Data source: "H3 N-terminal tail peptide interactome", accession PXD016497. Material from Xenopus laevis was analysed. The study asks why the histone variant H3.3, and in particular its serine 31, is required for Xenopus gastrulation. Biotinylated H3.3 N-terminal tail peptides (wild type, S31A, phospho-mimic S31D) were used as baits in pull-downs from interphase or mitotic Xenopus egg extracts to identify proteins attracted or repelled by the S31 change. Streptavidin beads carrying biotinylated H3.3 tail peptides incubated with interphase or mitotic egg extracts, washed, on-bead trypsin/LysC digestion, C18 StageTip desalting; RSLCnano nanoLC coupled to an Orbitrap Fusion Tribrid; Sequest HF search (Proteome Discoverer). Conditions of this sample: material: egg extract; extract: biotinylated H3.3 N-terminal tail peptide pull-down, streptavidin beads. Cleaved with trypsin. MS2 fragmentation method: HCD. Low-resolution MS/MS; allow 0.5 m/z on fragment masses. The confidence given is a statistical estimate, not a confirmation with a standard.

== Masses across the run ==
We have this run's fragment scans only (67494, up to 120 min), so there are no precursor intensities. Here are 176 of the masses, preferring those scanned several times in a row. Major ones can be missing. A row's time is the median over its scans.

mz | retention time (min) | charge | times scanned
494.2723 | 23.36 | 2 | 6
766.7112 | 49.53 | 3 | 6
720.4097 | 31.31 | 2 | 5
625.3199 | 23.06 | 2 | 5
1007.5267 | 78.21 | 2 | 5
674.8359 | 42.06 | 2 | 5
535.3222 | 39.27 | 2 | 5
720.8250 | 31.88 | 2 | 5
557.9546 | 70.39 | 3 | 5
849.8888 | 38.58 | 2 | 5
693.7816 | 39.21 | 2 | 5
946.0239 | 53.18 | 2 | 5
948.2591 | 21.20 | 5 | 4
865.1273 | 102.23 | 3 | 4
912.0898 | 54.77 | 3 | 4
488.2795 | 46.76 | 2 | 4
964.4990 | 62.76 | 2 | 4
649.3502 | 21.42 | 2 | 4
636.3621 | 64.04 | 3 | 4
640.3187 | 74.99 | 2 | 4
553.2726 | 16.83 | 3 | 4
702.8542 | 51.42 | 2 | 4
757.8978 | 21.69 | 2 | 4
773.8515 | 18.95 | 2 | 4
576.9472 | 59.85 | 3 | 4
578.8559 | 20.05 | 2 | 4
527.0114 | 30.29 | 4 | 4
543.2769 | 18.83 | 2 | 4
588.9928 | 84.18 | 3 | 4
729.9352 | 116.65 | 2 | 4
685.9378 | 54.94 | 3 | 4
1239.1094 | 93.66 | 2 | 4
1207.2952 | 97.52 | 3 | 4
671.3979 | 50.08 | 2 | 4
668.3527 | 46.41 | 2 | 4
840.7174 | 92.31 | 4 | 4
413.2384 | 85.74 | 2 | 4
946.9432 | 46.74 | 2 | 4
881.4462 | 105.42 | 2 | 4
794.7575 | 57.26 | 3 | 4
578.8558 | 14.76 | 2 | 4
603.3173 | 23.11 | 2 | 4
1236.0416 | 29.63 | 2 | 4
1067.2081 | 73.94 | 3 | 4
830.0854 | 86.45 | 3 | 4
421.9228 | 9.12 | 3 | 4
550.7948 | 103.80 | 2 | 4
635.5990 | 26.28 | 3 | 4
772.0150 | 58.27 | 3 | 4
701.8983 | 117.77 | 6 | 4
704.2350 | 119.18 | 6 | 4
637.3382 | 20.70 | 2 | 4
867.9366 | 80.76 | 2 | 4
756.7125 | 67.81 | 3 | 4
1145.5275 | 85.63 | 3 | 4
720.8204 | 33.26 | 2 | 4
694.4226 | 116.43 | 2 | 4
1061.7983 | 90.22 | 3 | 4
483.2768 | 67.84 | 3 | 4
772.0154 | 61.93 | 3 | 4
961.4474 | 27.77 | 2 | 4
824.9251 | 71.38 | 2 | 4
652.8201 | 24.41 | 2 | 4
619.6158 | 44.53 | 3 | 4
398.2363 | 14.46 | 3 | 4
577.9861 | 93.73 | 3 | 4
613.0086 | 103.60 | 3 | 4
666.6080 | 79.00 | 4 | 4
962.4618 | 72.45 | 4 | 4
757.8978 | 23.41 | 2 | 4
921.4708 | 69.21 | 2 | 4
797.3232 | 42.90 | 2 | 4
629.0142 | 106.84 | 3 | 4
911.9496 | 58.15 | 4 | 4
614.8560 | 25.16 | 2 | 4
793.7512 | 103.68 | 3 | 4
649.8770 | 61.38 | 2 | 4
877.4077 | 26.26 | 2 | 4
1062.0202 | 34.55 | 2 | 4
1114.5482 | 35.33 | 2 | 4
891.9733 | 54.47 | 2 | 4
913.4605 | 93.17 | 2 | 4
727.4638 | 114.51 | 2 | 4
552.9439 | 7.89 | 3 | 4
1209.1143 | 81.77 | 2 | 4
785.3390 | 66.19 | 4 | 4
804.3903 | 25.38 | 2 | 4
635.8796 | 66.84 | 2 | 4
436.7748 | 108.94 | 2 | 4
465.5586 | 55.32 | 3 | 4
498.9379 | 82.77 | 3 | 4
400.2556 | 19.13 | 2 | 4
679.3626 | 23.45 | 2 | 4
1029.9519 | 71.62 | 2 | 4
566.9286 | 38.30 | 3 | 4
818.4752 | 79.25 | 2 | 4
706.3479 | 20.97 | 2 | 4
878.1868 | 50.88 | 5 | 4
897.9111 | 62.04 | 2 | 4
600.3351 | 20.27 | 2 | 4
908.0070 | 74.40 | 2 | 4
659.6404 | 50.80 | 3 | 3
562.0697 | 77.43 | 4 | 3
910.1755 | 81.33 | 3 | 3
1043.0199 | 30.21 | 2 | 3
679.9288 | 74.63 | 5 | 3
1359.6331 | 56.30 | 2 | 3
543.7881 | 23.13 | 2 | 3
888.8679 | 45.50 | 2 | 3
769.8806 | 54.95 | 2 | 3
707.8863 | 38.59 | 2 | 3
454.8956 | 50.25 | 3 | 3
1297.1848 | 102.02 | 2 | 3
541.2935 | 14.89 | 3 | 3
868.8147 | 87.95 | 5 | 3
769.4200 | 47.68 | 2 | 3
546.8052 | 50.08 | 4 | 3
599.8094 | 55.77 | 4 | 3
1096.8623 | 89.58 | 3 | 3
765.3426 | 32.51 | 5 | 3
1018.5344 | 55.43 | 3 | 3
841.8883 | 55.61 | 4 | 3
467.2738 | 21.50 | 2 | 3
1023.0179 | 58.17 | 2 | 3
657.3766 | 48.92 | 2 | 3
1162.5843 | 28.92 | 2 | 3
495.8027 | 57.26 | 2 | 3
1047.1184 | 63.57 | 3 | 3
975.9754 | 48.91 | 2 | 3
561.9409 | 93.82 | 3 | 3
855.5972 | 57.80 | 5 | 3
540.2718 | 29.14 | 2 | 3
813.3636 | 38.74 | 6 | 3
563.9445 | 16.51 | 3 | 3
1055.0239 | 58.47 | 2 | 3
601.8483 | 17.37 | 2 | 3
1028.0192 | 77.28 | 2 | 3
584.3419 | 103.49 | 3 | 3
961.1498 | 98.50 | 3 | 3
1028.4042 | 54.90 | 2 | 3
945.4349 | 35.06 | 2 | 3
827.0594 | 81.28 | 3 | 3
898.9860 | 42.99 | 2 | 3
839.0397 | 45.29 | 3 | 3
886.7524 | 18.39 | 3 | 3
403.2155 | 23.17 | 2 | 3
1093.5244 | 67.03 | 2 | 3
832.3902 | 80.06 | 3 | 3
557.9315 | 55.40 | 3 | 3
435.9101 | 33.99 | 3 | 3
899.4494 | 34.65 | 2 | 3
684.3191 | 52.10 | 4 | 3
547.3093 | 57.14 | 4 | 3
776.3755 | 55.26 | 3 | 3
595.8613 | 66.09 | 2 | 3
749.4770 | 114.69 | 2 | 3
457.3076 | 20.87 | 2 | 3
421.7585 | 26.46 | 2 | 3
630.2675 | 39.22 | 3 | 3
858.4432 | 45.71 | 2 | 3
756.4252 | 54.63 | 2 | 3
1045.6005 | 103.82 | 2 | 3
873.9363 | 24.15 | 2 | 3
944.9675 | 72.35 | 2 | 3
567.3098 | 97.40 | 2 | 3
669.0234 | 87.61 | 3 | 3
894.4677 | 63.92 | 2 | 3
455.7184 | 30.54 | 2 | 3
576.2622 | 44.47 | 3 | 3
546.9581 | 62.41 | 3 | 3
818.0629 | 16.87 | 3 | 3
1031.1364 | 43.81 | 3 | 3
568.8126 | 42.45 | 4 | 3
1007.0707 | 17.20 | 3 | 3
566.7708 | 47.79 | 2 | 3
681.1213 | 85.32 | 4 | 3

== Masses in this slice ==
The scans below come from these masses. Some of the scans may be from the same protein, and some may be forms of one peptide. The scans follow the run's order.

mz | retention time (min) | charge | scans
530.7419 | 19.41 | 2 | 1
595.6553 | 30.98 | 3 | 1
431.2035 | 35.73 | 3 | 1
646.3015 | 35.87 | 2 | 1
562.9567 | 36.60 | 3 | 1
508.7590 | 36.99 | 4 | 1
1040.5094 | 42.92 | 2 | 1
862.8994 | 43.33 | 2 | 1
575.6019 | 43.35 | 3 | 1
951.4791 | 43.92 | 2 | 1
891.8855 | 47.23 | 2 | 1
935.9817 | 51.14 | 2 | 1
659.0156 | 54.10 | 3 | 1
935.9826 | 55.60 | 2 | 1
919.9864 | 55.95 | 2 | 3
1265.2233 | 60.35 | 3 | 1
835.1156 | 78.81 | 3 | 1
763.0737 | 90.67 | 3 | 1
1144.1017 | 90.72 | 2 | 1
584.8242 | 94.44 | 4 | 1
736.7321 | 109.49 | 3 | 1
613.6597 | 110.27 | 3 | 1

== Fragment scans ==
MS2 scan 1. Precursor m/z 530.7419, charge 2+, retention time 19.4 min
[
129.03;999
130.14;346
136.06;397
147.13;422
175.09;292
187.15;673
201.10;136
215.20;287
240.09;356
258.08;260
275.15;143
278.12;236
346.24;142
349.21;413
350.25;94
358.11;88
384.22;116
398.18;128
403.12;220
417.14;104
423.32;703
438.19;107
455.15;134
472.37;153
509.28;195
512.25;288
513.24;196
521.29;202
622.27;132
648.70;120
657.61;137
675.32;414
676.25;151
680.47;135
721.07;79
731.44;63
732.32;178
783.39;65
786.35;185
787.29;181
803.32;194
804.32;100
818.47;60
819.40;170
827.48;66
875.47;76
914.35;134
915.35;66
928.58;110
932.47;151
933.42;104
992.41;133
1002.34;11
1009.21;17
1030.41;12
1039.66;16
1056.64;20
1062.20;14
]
Best match: GAEQYYAMK [0.99]
Source protein: cAMP-dependent protein kinase (Q90WN2)
Ion assignments: y1 = 147.13, y2 = 278.12, y3 = 349.21, y4 = 512.25, y5 = 675.32, y6 = 803.32, y7 = 932.47, b2 = 129.03, b3 = 258.08, b7 = 783.39, b8 = 914.35, y6-NH3 = 786.35, b3-H2O = 240.09, immonium Y = 136.06, y3 iso1 = 350.25, y5 iso1 = 676.25, y6 iso1 = 804.32, y7 iso1 = 933.42

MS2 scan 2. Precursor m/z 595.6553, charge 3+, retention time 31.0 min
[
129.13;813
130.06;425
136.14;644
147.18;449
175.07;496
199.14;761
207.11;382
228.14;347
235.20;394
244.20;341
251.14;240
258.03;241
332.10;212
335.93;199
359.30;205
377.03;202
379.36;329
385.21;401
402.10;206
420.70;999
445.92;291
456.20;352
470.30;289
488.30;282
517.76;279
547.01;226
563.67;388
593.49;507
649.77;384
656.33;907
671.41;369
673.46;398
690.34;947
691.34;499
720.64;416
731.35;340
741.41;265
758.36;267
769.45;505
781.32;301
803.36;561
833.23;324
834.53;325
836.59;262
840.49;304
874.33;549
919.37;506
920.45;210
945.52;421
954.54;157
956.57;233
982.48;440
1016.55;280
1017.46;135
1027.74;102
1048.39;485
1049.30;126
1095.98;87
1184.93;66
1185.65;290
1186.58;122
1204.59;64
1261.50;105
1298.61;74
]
Best match: RGAQATAIAAALGYSHAR [0.99]
Source protein: Rhodanese domain-containing protein (XELAEV_18043037mg, A0A974C534)
Ion assignments: y1 = 175.07, y4 = 470.30, y6 = 690.34, y7 = 803.36, y7 2+ = 402.10, y8 = 874.33, y9 = 945.52, y10 = 1016.55, b4 2+ = 207.11, b7 = 656.33, b8 = 769.45, b9 = 840.49, b9 2+ = 420.70, b10 2+ = 456.20, b11 = 982.48, y2-H2O = 228.14, b14-NH3 = 1298.61, a1 = 129.13, a8 = 741.41, a11 = 954.54, b8 2+ or a4 = 385.21, immonium Y = 136.14, y6 iso1 = 691.34, y10 iso1 = 1017.46

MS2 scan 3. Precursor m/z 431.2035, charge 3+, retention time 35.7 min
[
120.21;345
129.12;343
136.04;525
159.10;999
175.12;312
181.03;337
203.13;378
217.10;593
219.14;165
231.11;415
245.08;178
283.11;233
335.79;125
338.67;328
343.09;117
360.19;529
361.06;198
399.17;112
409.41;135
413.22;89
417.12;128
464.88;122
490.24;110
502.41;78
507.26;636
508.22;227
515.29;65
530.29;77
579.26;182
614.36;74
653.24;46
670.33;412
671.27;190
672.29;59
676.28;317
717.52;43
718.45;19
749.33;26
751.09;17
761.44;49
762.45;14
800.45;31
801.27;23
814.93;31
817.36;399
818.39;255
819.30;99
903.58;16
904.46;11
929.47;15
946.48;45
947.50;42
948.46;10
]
Best match: DETEFYFGKR [0.99]
Source protein: Large ribosomal subunit protein eL33 (rpl35a, P02434)
Ion assignments: y1 = 175.12, y3 = 360.19, y4 = 507.26, y5 = 670.33, y5 2+ = 335.79, y6 = 817.36, y6 2+ = 409.41, y7 = 946.48, b2 = 245.08, y3-NH3 = 343.09, y4-NH3 = 490.24, y5-NH3 = 653.24, y6-NH3 = 800.45, y7-H2O 2+ = 464.88, y8-H2O 2+ = 515.29, a2 = 217.10, immonium F = 120.21, immonium Y = 136.04, y4 iso1 = 508.22, y5 iso1 = 671.27, y6 iso1 = 818.39

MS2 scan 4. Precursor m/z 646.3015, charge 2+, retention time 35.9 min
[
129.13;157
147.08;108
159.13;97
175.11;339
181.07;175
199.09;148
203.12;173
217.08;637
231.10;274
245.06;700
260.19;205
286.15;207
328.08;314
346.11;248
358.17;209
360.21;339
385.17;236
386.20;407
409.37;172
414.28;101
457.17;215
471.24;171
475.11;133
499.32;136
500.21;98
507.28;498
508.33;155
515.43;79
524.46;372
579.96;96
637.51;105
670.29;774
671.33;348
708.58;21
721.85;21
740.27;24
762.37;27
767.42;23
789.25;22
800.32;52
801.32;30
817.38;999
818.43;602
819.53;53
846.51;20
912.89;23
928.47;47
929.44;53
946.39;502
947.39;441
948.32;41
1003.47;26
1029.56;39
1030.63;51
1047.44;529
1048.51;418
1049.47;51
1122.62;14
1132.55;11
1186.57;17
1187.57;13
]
Same neutral mass as scan 3, in a different charge state and at about the same time. The peaks in common include scan 3's b2, y1, y3, y4, y5, y6, y6 2+ and y7.
Best match: DETEFYFGKR [0.99]
Source protein: Large ribosomal subunit protein eL33 (rpl35a, P02434)
Ion assignments: y1 = 175.11, y3 = 360.21, y4 = 507.28, y5 = 670.29, y6 = 817.38, y6 2+ = 409.37, y7 = 946.39, y8 = 1047.44, y8 2+ = 524.46, b2 = 245.06, b3 = 346.11, b4 = 475.11, y2-NH3 = 286.15, y6-NH3 = 800.32, y7-H2O = 928.47, y7-NH3 = 929.44, y8-H2O = 1029.56, y8-H2O 2+ = 515.43, y9-H2O 2+ = 579.96, b3-H2O = 328.08, b4-H2O = 457.17, a2 = 217.08, p-H2O 2+ = 637.51, y4 iso1 = 508.33, y5 iso1 = 671.33, y6-NH3 iso1 = 801.32, y6 iso1 = 818.43, y8 iso1 = 1048.51

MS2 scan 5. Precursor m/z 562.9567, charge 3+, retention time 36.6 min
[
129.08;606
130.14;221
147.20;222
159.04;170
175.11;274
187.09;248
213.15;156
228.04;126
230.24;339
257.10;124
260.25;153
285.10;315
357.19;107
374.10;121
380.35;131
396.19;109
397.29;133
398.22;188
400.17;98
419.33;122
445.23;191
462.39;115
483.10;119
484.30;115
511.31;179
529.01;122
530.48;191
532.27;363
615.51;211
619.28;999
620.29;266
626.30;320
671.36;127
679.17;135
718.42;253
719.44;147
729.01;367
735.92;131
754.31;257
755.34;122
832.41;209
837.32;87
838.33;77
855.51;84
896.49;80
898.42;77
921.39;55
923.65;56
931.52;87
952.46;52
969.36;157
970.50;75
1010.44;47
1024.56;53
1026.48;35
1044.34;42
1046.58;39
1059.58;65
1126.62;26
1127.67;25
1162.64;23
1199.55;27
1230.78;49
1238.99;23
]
Best match: HFILDQTNVSSAAQR [0.99]
Source protein: Heterogeneous nuclear ribonucleoprotein U (hnrnpu.S, Q9YHY5)
Ion assignments: y1 = 175.11, y3 = 374.10, y4 = 445.23, y5 = 532.27, y6 = 619.28, y7 = 718.42, y8 = 832.41, b2 = 285.10, b3 = 398.22, b4 = 511.31, b5 = 626.30, b6 = 754.31, b7 = 855.51, b8 = 969.36, y3-NH3 = 357.19, b7-H2O 2+ = 419.33, b8-NH3 = 952.46, a2 = 257.10, y6 iso1 = 620.29, y7 iso1 = 719.44, b6 iso1 = 755.34, b8 iso1 = 970.50

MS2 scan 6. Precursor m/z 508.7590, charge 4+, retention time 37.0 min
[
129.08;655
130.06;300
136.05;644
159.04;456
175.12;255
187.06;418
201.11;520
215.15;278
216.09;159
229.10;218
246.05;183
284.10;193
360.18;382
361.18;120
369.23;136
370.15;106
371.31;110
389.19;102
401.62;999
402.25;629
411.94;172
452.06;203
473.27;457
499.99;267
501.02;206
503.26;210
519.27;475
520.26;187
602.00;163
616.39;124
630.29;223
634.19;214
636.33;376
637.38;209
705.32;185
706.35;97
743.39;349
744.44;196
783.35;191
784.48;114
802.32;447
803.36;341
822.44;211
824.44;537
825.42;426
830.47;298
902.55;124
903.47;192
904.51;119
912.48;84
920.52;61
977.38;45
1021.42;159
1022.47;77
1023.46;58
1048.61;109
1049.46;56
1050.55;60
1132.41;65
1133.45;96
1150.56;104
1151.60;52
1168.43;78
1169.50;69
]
Best match: VEGVYARDETEFYLGKR [0.99]
Source protein: a variant or close relative of Large ribosomal subunit protein eL33 (rpl35a, P02434)
Ion assignments: y1 = 175.12, y3 = 360.18, y4 = 473.27, y5 = 636.33, y6 = 783.35, y7 = 912.48, y13 2+ = 824.44, y15 2+ = 902.55, y15 3+ = 602.00, b2 = 229.10, b11-H2O 2+ = 616.39, b16-H2O 2+ = 920.52, a2 = 201.11, immonium Y = 136.05, y3 iso1 = 361.18, y5 iso1 = 637.38, y6 iso1 = 784.48

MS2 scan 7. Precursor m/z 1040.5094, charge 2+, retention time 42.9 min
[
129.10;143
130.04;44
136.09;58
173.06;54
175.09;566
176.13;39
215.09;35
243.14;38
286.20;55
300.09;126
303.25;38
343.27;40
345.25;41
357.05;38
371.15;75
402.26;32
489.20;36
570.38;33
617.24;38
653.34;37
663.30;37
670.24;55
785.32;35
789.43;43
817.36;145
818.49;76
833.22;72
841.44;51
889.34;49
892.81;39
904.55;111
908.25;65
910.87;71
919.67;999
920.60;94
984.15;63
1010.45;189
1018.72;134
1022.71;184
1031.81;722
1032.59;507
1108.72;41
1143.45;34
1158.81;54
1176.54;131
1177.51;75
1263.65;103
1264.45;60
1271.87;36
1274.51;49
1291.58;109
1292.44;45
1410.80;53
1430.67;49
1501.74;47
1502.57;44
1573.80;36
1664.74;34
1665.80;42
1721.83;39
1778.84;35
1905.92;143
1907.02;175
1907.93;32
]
Compared with scan 3, the neutral mass is about 788.42 Da heavier. Recurring here: scan 3's y1, y5 and y6.
Best match: IEGVYARDETEFYFGKR [0.99]
Source protein: Large ribosomal subunit protein eL33 (rpl35a, P02434)
Ion assignments: y1 = 175.09, y2 = 303.25, y5 = 670.24, y6 = 817.36, y9 = 1176.54, y10 = 1291.58, y13 2+ = 841.44, y15 2+ = 919.67, y16 2+ = 984.15, b2 = 243.14, b3 = 300.09, b7 = 789.43, b8 = 904.55, b11 = 1263.65, b12 = 1410.80, b13 = 1573.80, b15 2+ = 889.34, b16 = 1905.92, y2-NH3 = 286.20, y3-NH3 = 343.27, y4-H2O = 489.20, y5-NH3 = 653.34, y10-NH3 = 1274.51, y11-NH3 = 1430.67, y12-NH3 = 1501.74, y13-NH3 = 1664.74, a2 = 215.09, a4 = 371.15, p-H2O 2+ = 1031.81, immonium Y = 136.09, y6 iso1 = 818.49, y9 iso1 = 1177.51, b11 iso1 = 1264.45, y10 iso1 = 1292.44, y12-NH3 iso1 = 1502.57, y13-NH3 iso1 = 1665.80, b16 iso1 = 1907.02

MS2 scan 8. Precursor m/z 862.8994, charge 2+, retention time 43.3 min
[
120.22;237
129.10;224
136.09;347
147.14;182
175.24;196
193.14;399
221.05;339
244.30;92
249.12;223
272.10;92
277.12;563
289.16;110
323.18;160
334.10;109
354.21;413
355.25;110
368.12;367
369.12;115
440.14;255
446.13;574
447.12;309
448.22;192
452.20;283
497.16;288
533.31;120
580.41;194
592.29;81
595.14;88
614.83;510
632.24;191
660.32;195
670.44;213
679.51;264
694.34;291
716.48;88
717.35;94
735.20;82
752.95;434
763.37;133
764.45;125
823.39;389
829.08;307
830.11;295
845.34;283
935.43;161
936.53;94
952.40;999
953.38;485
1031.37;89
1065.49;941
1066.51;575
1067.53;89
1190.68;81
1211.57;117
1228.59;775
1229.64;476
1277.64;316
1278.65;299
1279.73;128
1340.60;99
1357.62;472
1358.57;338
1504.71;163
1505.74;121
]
Best match: GYFEYIEENKYNR [0.99]
Source protein: Heterogeneous nuclear ribonucleoprotein U (hnrnpu.S, Q9YHY5)
Ion assignments: y1 = 175.24, y2 = 289.16, y3 = 452.20, y4 = 580.41, y5 = 694.34, y6 = 823.39, y7 = 952.40, y8 = 1065.49, y8 2+ = 533.31, y9 = 1228.59, y9 2+ = 614.83, y10 = 1357.62, y10 2+ = 679.51, y11 = 1504.71, y11 2+ = 752.95, b2 = 221.05, b3 = 368.12, b4 = 497.16, b5 = 660.32, b8 = 1031.37, y2-NH3 = 272.10, y7-NH3 = 935.43, y9-NH3 = 1211.57, y10-NH3 = 1340.60, y10-H2O 2+ = 670.44, a2 = 193.14, a5 = 632.24, immonium Y = 136.09, b3 iso1 = 369.12, y7-NH3 iso1 = 936.53, y7 iso1 = 953.38, y8 iso1 = 1066.51, y9 iso1 = 1229.64, y10 iso1 = 1358.57, y11 iso1 = 1505.74

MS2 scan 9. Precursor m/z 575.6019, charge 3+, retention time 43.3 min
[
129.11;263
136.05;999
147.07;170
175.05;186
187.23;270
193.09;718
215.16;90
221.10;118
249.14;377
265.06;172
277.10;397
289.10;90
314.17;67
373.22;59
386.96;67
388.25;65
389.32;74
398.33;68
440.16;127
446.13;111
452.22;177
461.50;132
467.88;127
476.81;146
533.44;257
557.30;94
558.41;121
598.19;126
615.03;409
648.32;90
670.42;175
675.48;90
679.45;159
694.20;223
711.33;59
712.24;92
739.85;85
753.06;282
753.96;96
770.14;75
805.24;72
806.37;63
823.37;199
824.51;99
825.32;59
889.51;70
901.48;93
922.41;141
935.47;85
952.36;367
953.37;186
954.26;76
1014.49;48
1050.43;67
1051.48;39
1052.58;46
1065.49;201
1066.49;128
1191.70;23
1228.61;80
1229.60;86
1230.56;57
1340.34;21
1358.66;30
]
Same neutral mass as scan 8, at another charge and at about the same time. Shared peaks include scan 8's y6, y7, y8, y8 2+, y9, y9 2+, y10 2+ and y11 2+.
Best match: GYFEYIEENKYNR [0.99]
Source protein: Heterogeneous nuclear ribonucleoprotein U (hnrnpu.S, Q9YHY5)
Ion assignments: y1 = 175.05, y2 = 289.10, y3 = 452.22, y5 = 694.20, y6 = 823.37, y7 = 952.36, y7 2+ = 476.81, y8 = 1065.49, y8 2+ = 533.44, y9 = 1228.61, y9 2+ = 615.03, y10 2+ = 679.45, y11 2+ = 753.06, b2 = 221.10, b4 2+ = 249.14, y7-H2O 2+ = 467.88, y10-H2O 2+ = 670.42, a2 = 193.09, immonium Y = 136.05, y6 iso1 = 824.51, y7 iso1 = 953.37, y8 iso1 = 1066.49

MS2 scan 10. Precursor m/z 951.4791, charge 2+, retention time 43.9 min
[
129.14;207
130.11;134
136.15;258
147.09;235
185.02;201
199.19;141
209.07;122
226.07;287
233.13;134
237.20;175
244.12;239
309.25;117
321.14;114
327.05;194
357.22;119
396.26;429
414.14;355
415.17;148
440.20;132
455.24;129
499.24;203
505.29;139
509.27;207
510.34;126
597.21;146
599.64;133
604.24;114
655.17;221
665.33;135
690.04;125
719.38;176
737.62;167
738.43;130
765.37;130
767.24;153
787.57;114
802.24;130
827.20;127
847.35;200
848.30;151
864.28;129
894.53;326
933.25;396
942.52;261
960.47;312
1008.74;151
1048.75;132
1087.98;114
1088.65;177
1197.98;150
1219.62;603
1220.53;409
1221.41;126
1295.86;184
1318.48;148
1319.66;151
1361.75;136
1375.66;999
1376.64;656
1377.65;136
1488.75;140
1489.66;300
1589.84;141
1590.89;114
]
Best match: SPQTIGVMQLQSGTQGNR [0.99]
Source protein: Cleavage and polyadenylation specificity factor subunit 4 (cpsf4, Q6DJP7)
Ion assignments: y7 = 719.38, y8 = 847.35, y9 = 960.47, y10 = 1088.65, y11 = 1219.62, y13 = 1375.66, y14 = 1488.75, y15 = 1589.84, b2 = 185.02, b4 = 414.14, b4-H2O = 396.26, b5-H2O = 509.27, b7-H2O = 665.33, a5 = 499.24, y11 iso1 = 1220.53, y13 iso1 = 1376.64, y15 iso1 = 1590.89

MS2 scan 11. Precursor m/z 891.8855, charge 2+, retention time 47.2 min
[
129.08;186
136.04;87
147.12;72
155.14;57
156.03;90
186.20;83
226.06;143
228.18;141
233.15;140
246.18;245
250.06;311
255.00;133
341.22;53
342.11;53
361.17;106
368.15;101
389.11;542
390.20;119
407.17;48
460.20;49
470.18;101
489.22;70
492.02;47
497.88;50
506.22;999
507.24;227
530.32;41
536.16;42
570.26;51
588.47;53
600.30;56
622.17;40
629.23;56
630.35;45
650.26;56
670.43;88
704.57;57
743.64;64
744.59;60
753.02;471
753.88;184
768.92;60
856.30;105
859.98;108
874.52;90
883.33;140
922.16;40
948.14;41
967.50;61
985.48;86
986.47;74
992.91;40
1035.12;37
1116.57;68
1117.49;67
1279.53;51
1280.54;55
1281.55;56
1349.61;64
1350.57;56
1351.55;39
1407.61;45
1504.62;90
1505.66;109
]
Best match: NYPGAYMEWAEKEGH at M+1 [0.99]
Source protein: Rhodanese domain-containing protein (XELAEV_18043037mg, A0A974C534)
Ion assignments: y1 = 156.03, y3 = 342.11, y4 = 470.18, y6 = 670.43, y7 = 856.30, y8 = 985.48, y9 = 1116.57, y10 = 1279.53, y12 = 1407.61, y13 = 1504.62, y13 2+ = 753.02, y8-H2O = 967.50, a2 = 250.06, p-NH3 2+ = 883.33, immonium Y = 136.04

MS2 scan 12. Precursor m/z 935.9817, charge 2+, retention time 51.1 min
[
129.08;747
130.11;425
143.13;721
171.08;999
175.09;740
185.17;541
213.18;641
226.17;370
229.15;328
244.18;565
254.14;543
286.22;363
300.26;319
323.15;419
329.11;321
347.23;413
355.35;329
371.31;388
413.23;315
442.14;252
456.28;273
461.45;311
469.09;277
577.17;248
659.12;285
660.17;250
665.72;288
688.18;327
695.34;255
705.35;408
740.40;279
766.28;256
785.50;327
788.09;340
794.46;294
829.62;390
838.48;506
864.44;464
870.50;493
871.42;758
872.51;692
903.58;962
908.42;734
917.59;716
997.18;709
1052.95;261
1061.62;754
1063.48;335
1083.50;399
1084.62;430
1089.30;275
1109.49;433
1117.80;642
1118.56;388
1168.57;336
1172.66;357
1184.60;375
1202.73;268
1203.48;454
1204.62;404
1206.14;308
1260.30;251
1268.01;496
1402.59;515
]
Best match: IVAGGAW[Dioxidation]TYNTTSAVTVK [0.90]
Source protein: Large ribosomal subunit protein eL43 (rpl37a, Q7SZB4)
Ion assignments: y3 = 347.23, y7 = 705.35, y10 = 1083.50, y11 = 1184.60, y12 = 1402.59, y14 2+ = 766.28, y15 2+ = 794.46, b2 = 213.18, b6 = 469.09, y1-H2O = 129.08, b4-H2O = 323.15, a2 = 185.17

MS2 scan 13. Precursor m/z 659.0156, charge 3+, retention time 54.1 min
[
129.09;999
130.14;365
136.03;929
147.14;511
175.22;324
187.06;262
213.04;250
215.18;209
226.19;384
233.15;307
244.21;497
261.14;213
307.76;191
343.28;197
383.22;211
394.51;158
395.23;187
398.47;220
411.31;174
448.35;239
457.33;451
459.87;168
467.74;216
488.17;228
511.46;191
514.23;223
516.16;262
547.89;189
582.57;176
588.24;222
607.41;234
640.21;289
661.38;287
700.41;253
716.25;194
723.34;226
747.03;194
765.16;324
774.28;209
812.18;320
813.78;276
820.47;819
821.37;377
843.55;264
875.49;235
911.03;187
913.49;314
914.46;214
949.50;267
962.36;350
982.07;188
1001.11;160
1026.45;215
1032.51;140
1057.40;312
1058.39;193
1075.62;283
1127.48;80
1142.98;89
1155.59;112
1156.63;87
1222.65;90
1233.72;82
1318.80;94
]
Best match: M[Oxidation]SHGFVHHIRRNQIAR [0.30]; alternatively M[Oxidation]SHGFVHHIRRNQLAR [0.30]; alternatively VNGRPLEM[Oxidation]IEPATLQYK [0.15]
Source protein: UPF0561 protein C2orf68 homolog (Q4V817), if the peptide is right
Ion assignments (best match): y1 = 175.22, y4 2+ = 244.21, y7 = 913.49, y7 2+ = 457.33, y8 = 1026.45, y8 2+ = 514.23, y8 3+ = 343.28, y9 2+ = 582.57, y11 2+ = 700.41, y12 2+ = 774.28, b4 2+ = 215.18, b7 = 812.18, b8 = 949.50

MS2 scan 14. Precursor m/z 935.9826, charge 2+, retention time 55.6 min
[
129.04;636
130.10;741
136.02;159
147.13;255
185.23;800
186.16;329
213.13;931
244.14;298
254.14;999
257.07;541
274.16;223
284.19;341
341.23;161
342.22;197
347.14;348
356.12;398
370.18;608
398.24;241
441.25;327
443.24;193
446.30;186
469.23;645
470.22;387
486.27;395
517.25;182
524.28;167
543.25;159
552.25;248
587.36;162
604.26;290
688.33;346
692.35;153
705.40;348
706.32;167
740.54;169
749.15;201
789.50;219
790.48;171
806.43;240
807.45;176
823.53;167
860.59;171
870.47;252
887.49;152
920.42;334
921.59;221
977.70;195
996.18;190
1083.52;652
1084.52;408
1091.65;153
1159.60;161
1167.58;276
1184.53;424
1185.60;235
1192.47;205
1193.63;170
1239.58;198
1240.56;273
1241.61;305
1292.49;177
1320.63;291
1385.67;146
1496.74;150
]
The same precursor as scan 12, but 4 min later. Recurring here: scan 12's b2, b6, y3, y7, y10 and y11.
Best match: IVAGGAW[Dioxidation]TYNTTSAVTVK [0.90]
Source protein: Large ribosomal subunit protein eL43 (rpl37a, Q7SZB4)
Ion assignments: y1 = 147.13, y3 = 347.14, y4 = 446.30, y5 = 517.25, y6 = 604.26, y7 = 705.40, y8 = 806.43, y9 = 920.42, y10 = 1083.52, y11 = 1184.53, b2 = 213.13, b3 = 284.19, b4 = 341.23, b5 = 398.24, b6 = 469.23, y1-H2O = 129.04, y6-NH3 = 587.36, y7-NH3 = 688.33, y11-NH3 = 1167.58, y12-NH3 = 1385.67, y17-H2O 2+ = 870.47, a2 = 185.23, a5 = 370.18, a6 = 441.25, a12 = 1239.58, a15 = 1496.74, immonium Y = 136.02, y7 iso1 = 706.32, y9 iso1 = 921.59, y10 iso1 = 1084.52, y11 iso1 = 1185.60

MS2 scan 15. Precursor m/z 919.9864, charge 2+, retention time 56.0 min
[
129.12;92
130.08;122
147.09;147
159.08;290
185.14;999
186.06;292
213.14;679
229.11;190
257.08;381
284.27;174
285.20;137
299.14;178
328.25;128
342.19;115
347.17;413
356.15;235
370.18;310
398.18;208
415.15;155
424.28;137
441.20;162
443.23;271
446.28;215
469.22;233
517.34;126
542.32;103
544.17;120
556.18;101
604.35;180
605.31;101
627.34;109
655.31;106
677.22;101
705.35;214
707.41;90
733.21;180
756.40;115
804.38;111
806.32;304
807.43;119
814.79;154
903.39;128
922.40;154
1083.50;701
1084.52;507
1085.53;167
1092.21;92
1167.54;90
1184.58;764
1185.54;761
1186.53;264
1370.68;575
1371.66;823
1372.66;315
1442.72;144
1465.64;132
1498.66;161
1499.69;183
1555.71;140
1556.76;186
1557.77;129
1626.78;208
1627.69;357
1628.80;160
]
Relative to scan 12, this peptide measures about 31.99 Da lighter. Shared peaks include scan 12's b2, b6, y3, y7, y10 and y11. Shifted by that mass: scan 12's y12 to 1370.68.
Best match: IVAGGAWTYNTTSAVTVK [0.99]
Source protein: Large ribosomal subunit protein eL43 (rpl37a, Q7SZB4)
Ion assignments: y1 = 147.09, y3 = 347.17, y4 = 446.28, y5 = 517.34, y6 = 604.35, y7 = 705.35, y8 = 806.32, y10 = 1083.50, y10 2+ = 542.32, y11 = 1184.58, y12 = 1370.68, y14 = 1498.66, y15 = 1555.71, y16 = 1626.78, b2 = 213.14, b3 = 284.27, b5 = 398.18, b6 = 469.22, b7 = 655.31, b8 = 756.40, y1-H2O = 129.12, y1-NH3 = 130.08, y2-NH3 = 229.11, y9-NH3 = 903.39, y11-NH3 = 1167.54, a2 = 185.14, a5 = 370.18, a6 = 441.20, a7 = 627.34, immonium W = 159.08, y8 iso1 = 807.43, y10 iso1 = 1084.52, y14 iso1 = 1499.69

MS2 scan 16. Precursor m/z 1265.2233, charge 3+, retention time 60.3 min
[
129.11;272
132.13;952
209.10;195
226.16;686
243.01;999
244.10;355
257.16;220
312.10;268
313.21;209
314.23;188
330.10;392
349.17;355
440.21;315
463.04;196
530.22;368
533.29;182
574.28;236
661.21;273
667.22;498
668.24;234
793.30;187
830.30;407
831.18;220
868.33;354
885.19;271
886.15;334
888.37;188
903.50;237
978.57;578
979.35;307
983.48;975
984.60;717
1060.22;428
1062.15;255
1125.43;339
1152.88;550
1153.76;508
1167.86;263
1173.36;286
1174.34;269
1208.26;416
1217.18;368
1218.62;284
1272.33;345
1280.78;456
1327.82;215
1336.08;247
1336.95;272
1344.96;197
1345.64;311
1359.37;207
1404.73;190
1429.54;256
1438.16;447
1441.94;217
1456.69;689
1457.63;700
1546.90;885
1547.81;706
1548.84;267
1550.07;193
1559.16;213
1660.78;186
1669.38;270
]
Best match: NQSQGYNQWQQQGQYWGQKPWSQQYHQGYY [0.99]
Source protein: Heterogeneous nuclear ribonucleoprotein U (hnrnpu.S, Q9YHY5)
Ion assignments: y4 = 530.22, y5 = 667.22, y6 = 830.30, y9 = 1173.36, y11 = 1456.69, y12 2+ = 793.30, y15 2+ = 978.57, y16 2+ = 1060.22, y18 2+ = 1152.88, y20 2+ = 1280.78, y21 2+ = 1344.96, y24 2+ = 1559.16, b2 = 243.01, b3 = 330.10, b3-H2O = 312.10, b6-NH3 = 661.21, y21-NH3 2+ or y21-H2O 2+ = 1336.08, y5 iso1 = 668.24, y6 iso1 = 831.18, y11 iso1 = 1457.63

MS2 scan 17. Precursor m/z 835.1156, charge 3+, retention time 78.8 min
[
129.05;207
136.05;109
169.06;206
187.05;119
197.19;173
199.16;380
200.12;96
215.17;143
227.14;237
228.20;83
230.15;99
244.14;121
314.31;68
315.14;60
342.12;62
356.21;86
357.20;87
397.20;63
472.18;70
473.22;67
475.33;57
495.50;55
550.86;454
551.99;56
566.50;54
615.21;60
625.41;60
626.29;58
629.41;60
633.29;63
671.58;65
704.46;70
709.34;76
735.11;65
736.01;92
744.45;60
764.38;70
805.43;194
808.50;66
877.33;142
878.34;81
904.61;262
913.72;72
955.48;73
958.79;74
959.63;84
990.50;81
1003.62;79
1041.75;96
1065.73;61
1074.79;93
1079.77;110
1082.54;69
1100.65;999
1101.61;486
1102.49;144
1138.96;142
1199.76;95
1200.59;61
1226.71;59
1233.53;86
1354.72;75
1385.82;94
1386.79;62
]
Best match: LLEGDSFDLQDAVPVVTTQTVKK [0.99]
Source protein: Keratin, type I cytoskeletal 18-A (krt18-a, P08802) (or a close relative)
Ion assignments: y4 = 475.33, y6 = 704.46, y7 = 805.43, y8 = 904.61, y9 = 1003.62, y10 = 1100.65, y10 2+ = 550.86, y11 = 1199.76, y13 = 1385.82, y20 2+ = 1074.79, y21 2+ = 1138.96, b2 = 227.14, b3 = 356.21, b6 = 615.21, b8 = 877.33, b9 = 990.50, b11 = 1233.53, y1-H2O = 129.05, y3-NH3 = 357.20, a2 = 199.16, b8 iso1 = 878.34, y10 iso1 = 1101.61, y11 iso1 = 1200.59, y13 iso1 = 1386.79

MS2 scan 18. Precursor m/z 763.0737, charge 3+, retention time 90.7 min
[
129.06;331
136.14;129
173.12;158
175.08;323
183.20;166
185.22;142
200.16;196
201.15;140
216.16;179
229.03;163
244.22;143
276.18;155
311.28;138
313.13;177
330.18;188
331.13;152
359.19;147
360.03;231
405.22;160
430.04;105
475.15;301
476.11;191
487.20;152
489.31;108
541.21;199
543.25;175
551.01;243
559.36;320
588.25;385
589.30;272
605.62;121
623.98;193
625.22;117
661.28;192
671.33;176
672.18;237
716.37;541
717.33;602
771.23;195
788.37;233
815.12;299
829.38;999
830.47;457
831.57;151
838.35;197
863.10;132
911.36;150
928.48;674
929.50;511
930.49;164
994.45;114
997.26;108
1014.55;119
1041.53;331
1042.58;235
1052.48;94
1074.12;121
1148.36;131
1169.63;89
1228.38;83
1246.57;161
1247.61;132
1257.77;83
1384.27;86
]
Best match: QVFNSIVENSQLVLQIDNAR [0.99]
Source protein: Keratin, type I cytoskeletal 18-A (krt18-a, P08802) (or a close relative)
Ion assignments: y1 = 175.08, y3 = 360.03, y4 = 475.15, y5 = 588.25, y6 = 716.37, y7 = 829.38, y8 = 928.48, y9 = 1041.53, y10 = 1169.63, b4 = 489.31, b7 = 788.37, b11 = 1246.57, b11 2+ = 623.98, y2-NH3 = 229.03, a2 = 200.16, a6 = 661.28, b6-H2O or b12-H2O 2+ = 671.33, y7 iso1 = 830.47, y8 iso1 = 929.50, y9 iso1 = 1042.58, b11 iso1 = 1247.61

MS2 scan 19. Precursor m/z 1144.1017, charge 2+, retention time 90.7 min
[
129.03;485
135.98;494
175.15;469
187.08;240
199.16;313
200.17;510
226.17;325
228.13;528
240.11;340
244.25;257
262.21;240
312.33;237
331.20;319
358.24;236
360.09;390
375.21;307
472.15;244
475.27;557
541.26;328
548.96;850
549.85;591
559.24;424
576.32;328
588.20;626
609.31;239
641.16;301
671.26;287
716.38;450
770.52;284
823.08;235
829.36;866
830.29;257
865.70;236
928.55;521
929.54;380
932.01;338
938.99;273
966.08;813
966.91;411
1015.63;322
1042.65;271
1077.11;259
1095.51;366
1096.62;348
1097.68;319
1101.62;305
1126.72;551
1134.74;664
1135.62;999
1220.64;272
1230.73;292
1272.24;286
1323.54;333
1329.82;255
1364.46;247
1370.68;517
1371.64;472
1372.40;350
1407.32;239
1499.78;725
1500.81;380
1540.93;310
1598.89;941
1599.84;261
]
The same neutral mass as scan 18, in a different charge state and at about the same time. The peaks in common include scan 18's y1, y3, y4, y5, y6, y7 and y8.
Best match: QVFNSIVENSQLVLQIDNAR [0.99]
Source protein: Keratin, type I cytoskeletal 18-A (krt18-a, P08802) (or a close relative)
Ion assignments: y1 = 175.15, y3 = 360.09, y4 = 475.27, y5 = 588.20, y6 = 716.38, y7 = 829.36, y8 = 928.55, y12 = 1370.68, y13 = 1499.78, y14 = 1598.89, b2 = 228.13, b3 = 375.21, b5 = 576.32, b3-NH3 = 358.24, b4-NH3 = 472.15, b5-NH3 = 559.24, b6-H2O = 671.26, b7-H2O = 770.52, a2 = 200.17, y7 iso1 = 830.29, y8 iso1 = 929.54, y12 iso1 = 1371.64, y13 iso1 = 1500.81, y14 iso1 = 1599.84

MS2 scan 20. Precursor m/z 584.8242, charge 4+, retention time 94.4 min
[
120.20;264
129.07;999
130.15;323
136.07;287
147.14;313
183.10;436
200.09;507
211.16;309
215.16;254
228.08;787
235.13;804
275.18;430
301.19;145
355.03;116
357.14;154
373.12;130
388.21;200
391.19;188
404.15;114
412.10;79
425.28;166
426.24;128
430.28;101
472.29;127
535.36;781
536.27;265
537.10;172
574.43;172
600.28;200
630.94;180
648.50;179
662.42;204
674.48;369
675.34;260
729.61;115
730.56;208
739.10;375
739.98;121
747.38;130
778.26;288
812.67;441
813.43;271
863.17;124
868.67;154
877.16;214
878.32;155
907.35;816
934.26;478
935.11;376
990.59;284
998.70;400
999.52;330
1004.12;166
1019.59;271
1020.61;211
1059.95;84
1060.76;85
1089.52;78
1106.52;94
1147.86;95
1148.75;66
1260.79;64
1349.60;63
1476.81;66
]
Best match: LNLENEFESLKEELIFLKK [0.99]
Source protein: Keratin, type I cytoskeletal 18-A (krt18-a, P08802) (or a close relative)
Ion assignments: y1 = 147.14, y2 = 275.18, y3 = 388.21, y4 = 535.36, y5 = 648.50, y8 = 1019.59, y9 2+ = 574.43, y10 = 1260.79, y10 2+ = 630.94, y11 2+ = 674.48, y12 = 1476.81, y12 2+ = 739.10, y13 2+ = 812.67, y14 2+ = 877.16, y15 2+ = 934.26, y16 2+ = 998.70, b2 = 228.08, b6 2+ = 357.14, y1-H2O = 129.07, a2 = 200.09, immonium F = 120.20, y4 iso1 = 536.27, y8 iso1 = 1020.61

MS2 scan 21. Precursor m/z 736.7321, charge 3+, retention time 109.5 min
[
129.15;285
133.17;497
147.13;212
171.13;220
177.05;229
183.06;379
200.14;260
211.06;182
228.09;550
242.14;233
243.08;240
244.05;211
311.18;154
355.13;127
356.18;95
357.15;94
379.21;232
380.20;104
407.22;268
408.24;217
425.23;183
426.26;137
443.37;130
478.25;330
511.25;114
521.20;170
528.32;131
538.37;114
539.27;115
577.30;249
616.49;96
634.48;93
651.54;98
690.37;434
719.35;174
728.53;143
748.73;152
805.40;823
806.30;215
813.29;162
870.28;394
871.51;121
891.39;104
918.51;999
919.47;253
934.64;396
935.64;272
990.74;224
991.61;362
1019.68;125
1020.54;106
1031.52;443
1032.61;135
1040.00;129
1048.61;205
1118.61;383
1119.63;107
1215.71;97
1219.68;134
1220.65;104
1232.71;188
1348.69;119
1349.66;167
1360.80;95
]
Compared with scan 20, this peptide measures about 128.09 Da lighter. The peaks in common include scan 20's b2 and y1. Shifted by that mass, divided by the ion's charge: that scan's y4 to 407.22 (y3 here), y8 to 891.39 (y7 here), y12 to 1348.69 (y11 here), y13 2+ to 748.73 (y12 2+ here), y14 2+ to 813.29 (y13 2+ here).
Best match: LNLENEFESLKEELIFLK [0.99]
Source protein: Keratin, type I cytoskeletal 18-A (krt18-a, P08802) (or a close relative)
Ion assignments: y1 = 147.13, y3 = 407.22, y7 = 891.39, y8 = 1019.68, y10 = 1219.68, y11 = 1348.69, y12 2+ = 748.73, y13 2+ = 813.29, y14 2+ = 870.28, y15 2+ = 934.64, b2 = 228.09, b17 2+ = 1031.52, y1-H2O = 129.15, y2-H2O = 242.14, y2-NH3 = 243.08, y5-NH3 = 616.49, b2-NH3 = 211.06, a2 = 200.14, y10 iso1 = 1220.65

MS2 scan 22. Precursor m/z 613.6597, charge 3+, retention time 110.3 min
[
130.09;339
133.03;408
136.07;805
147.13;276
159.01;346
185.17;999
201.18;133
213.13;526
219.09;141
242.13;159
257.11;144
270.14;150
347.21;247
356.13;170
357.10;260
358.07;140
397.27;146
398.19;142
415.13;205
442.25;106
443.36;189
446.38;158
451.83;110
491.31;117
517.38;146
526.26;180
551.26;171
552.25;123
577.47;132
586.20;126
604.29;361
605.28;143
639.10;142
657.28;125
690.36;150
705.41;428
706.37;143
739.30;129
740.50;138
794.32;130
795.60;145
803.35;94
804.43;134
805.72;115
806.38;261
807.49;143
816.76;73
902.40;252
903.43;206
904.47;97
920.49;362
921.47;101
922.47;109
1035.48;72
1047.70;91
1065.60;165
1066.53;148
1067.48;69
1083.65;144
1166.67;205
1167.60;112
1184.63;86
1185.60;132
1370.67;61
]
Same neutral mass as scan 15, at another charge, but 54 min later. Recurring here: that scan's y3, y4, y6, y7, y8, y10, y11 and y12.
Best match: IVAGGAWTYNTTSAVTVK [0.99]
Source protein: Large ribosomal subunit protein eL43 (rpl37a, Q7SZB4)
Ion assignments: y1 = 147.13, y3 = 347.21, y4 = 446.38, y6 = 604.29, y7 = 705.41, y8 = 806.38, y9 = 920.49, y10 = 1083.65, y11 = 1184.63, y12 = 1370.67, b2 = 213.13, y1-NH3 = 130.09, a2 = 185.17, y5 or b10 2+ = 517.38, immonium Y = 136.07, immonium W = 159.01, y6 iso1 = 605.28, y7 iso1 = 706.37, y8 iso1 = 807.49, y9 iso1 = 921.47

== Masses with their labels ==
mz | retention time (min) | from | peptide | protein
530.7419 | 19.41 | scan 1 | GAEQYYAMK | cAMP-dependent protein kinase (Q90WN2)
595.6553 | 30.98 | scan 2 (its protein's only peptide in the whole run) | RGAQATAIAAALGYSHAR | Rhodanese domain-containing protein (A0A974C534) (rests on one peptide)
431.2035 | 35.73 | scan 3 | DETEFYFGKR | rpl35a
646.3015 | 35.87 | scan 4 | DETEFYFGKR | rpl35a
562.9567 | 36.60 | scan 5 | HFILDQTNVSSAAQR | hnrnpu.S
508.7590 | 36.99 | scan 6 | VEGVYARDETEFYLGKR | a variant or close relative of rpl35a
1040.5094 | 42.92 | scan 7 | IEGVYARDETEFYFGKR | rpl35a
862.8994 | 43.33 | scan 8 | GYFEYIEENKYNR | hnrnpu.S
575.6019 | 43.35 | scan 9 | GYFEYIEENKYNR | hnrnpu.S
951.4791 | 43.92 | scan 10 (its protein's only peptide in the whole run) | SPQTIGVMQLQSGTQGNR | cpsf4 (rests on one peptide)
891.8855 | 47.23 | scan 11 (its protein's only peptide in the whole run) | NYPGAYMEWAEKEGH at M+1 | Rhodanese domain-containing protein (A0A974C534) (rests on one peptide)
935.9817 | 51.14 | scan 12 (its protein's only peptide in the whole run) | IVAGGAW[Dioxidation]TYNTTSAVTVK | rpl37a (rests on one peptide)
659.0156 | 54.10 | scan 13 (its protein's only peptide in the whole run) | M[Oxidation]SHGFVHHIRRNQIAR (only a guess) | UPF0561 protein C2orf68 homolog (Q4V817), if the peptide is right (rests on one peptide)
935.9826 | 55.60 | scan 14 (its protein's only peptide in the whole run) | IVAGGAW[Dioxidation]TYNTTSAVTVK | rpl37a (rests on one peptide)
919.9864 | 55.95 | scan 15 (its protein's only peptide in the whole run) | IVAGGAWTYNTTSAVTVK | rpl37a (rests on one peptide)
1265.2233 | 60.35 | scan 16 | NQSQGYNQWQQQGQYWGQKPWSQQYHQGYY | hnrnpu.S
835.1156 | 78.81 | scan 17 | LLEGDSFDLQDAVPVVTTQTVKK | krt18-a (or a close relative)
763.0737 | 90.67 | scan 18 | QVFNSIVENSQLVLQIDNAR | krt18-a (or a close relative)
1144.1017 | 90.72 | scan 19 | QVFNSIVENSQLVLQIDNAR | krt18-a (or a close relative)
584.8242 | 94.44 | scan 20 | LNLENEFESLKEELIFLKK | krt18-a (or a close relative)
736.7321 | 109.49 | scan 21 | LNLENEFESLKEELIFLK | krt18-a (or a close relative)
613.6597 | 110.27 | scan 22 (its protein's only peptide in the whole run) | IVAGGAWTYNTTSAVTVK | rpl37a (rests on one peptide)

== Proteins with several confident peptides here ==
- Scans 2 and 11: 2 peptides of Rhodanese domain-containing protein (XELAEV_18043037mg, A0A974C534). These scans cover residues 110-142 of its 142 residues.
- Scans 3, 4, 6 and 7: 3 peptides of Large ribosomal subunit protein eL33 (rpl35a, P02434) or of its close relatives.
- Scans 5, 8, 9 and 16: 3 peptides of Heterogeneous nuclear ribonucleoprotein U (hnrnpu.S, Q9YHY5). These scans cover residues 200-212, 519-533 and 745-774 of its 774 residues.
- Scans 17, 18, 19, 20 and 21: 4 peptides of Keratin, type I cytoskeletal 18-A (krt18-a, P08802). These scans cover residues 137-156, 195-213 and 381-403 of its 428 residues.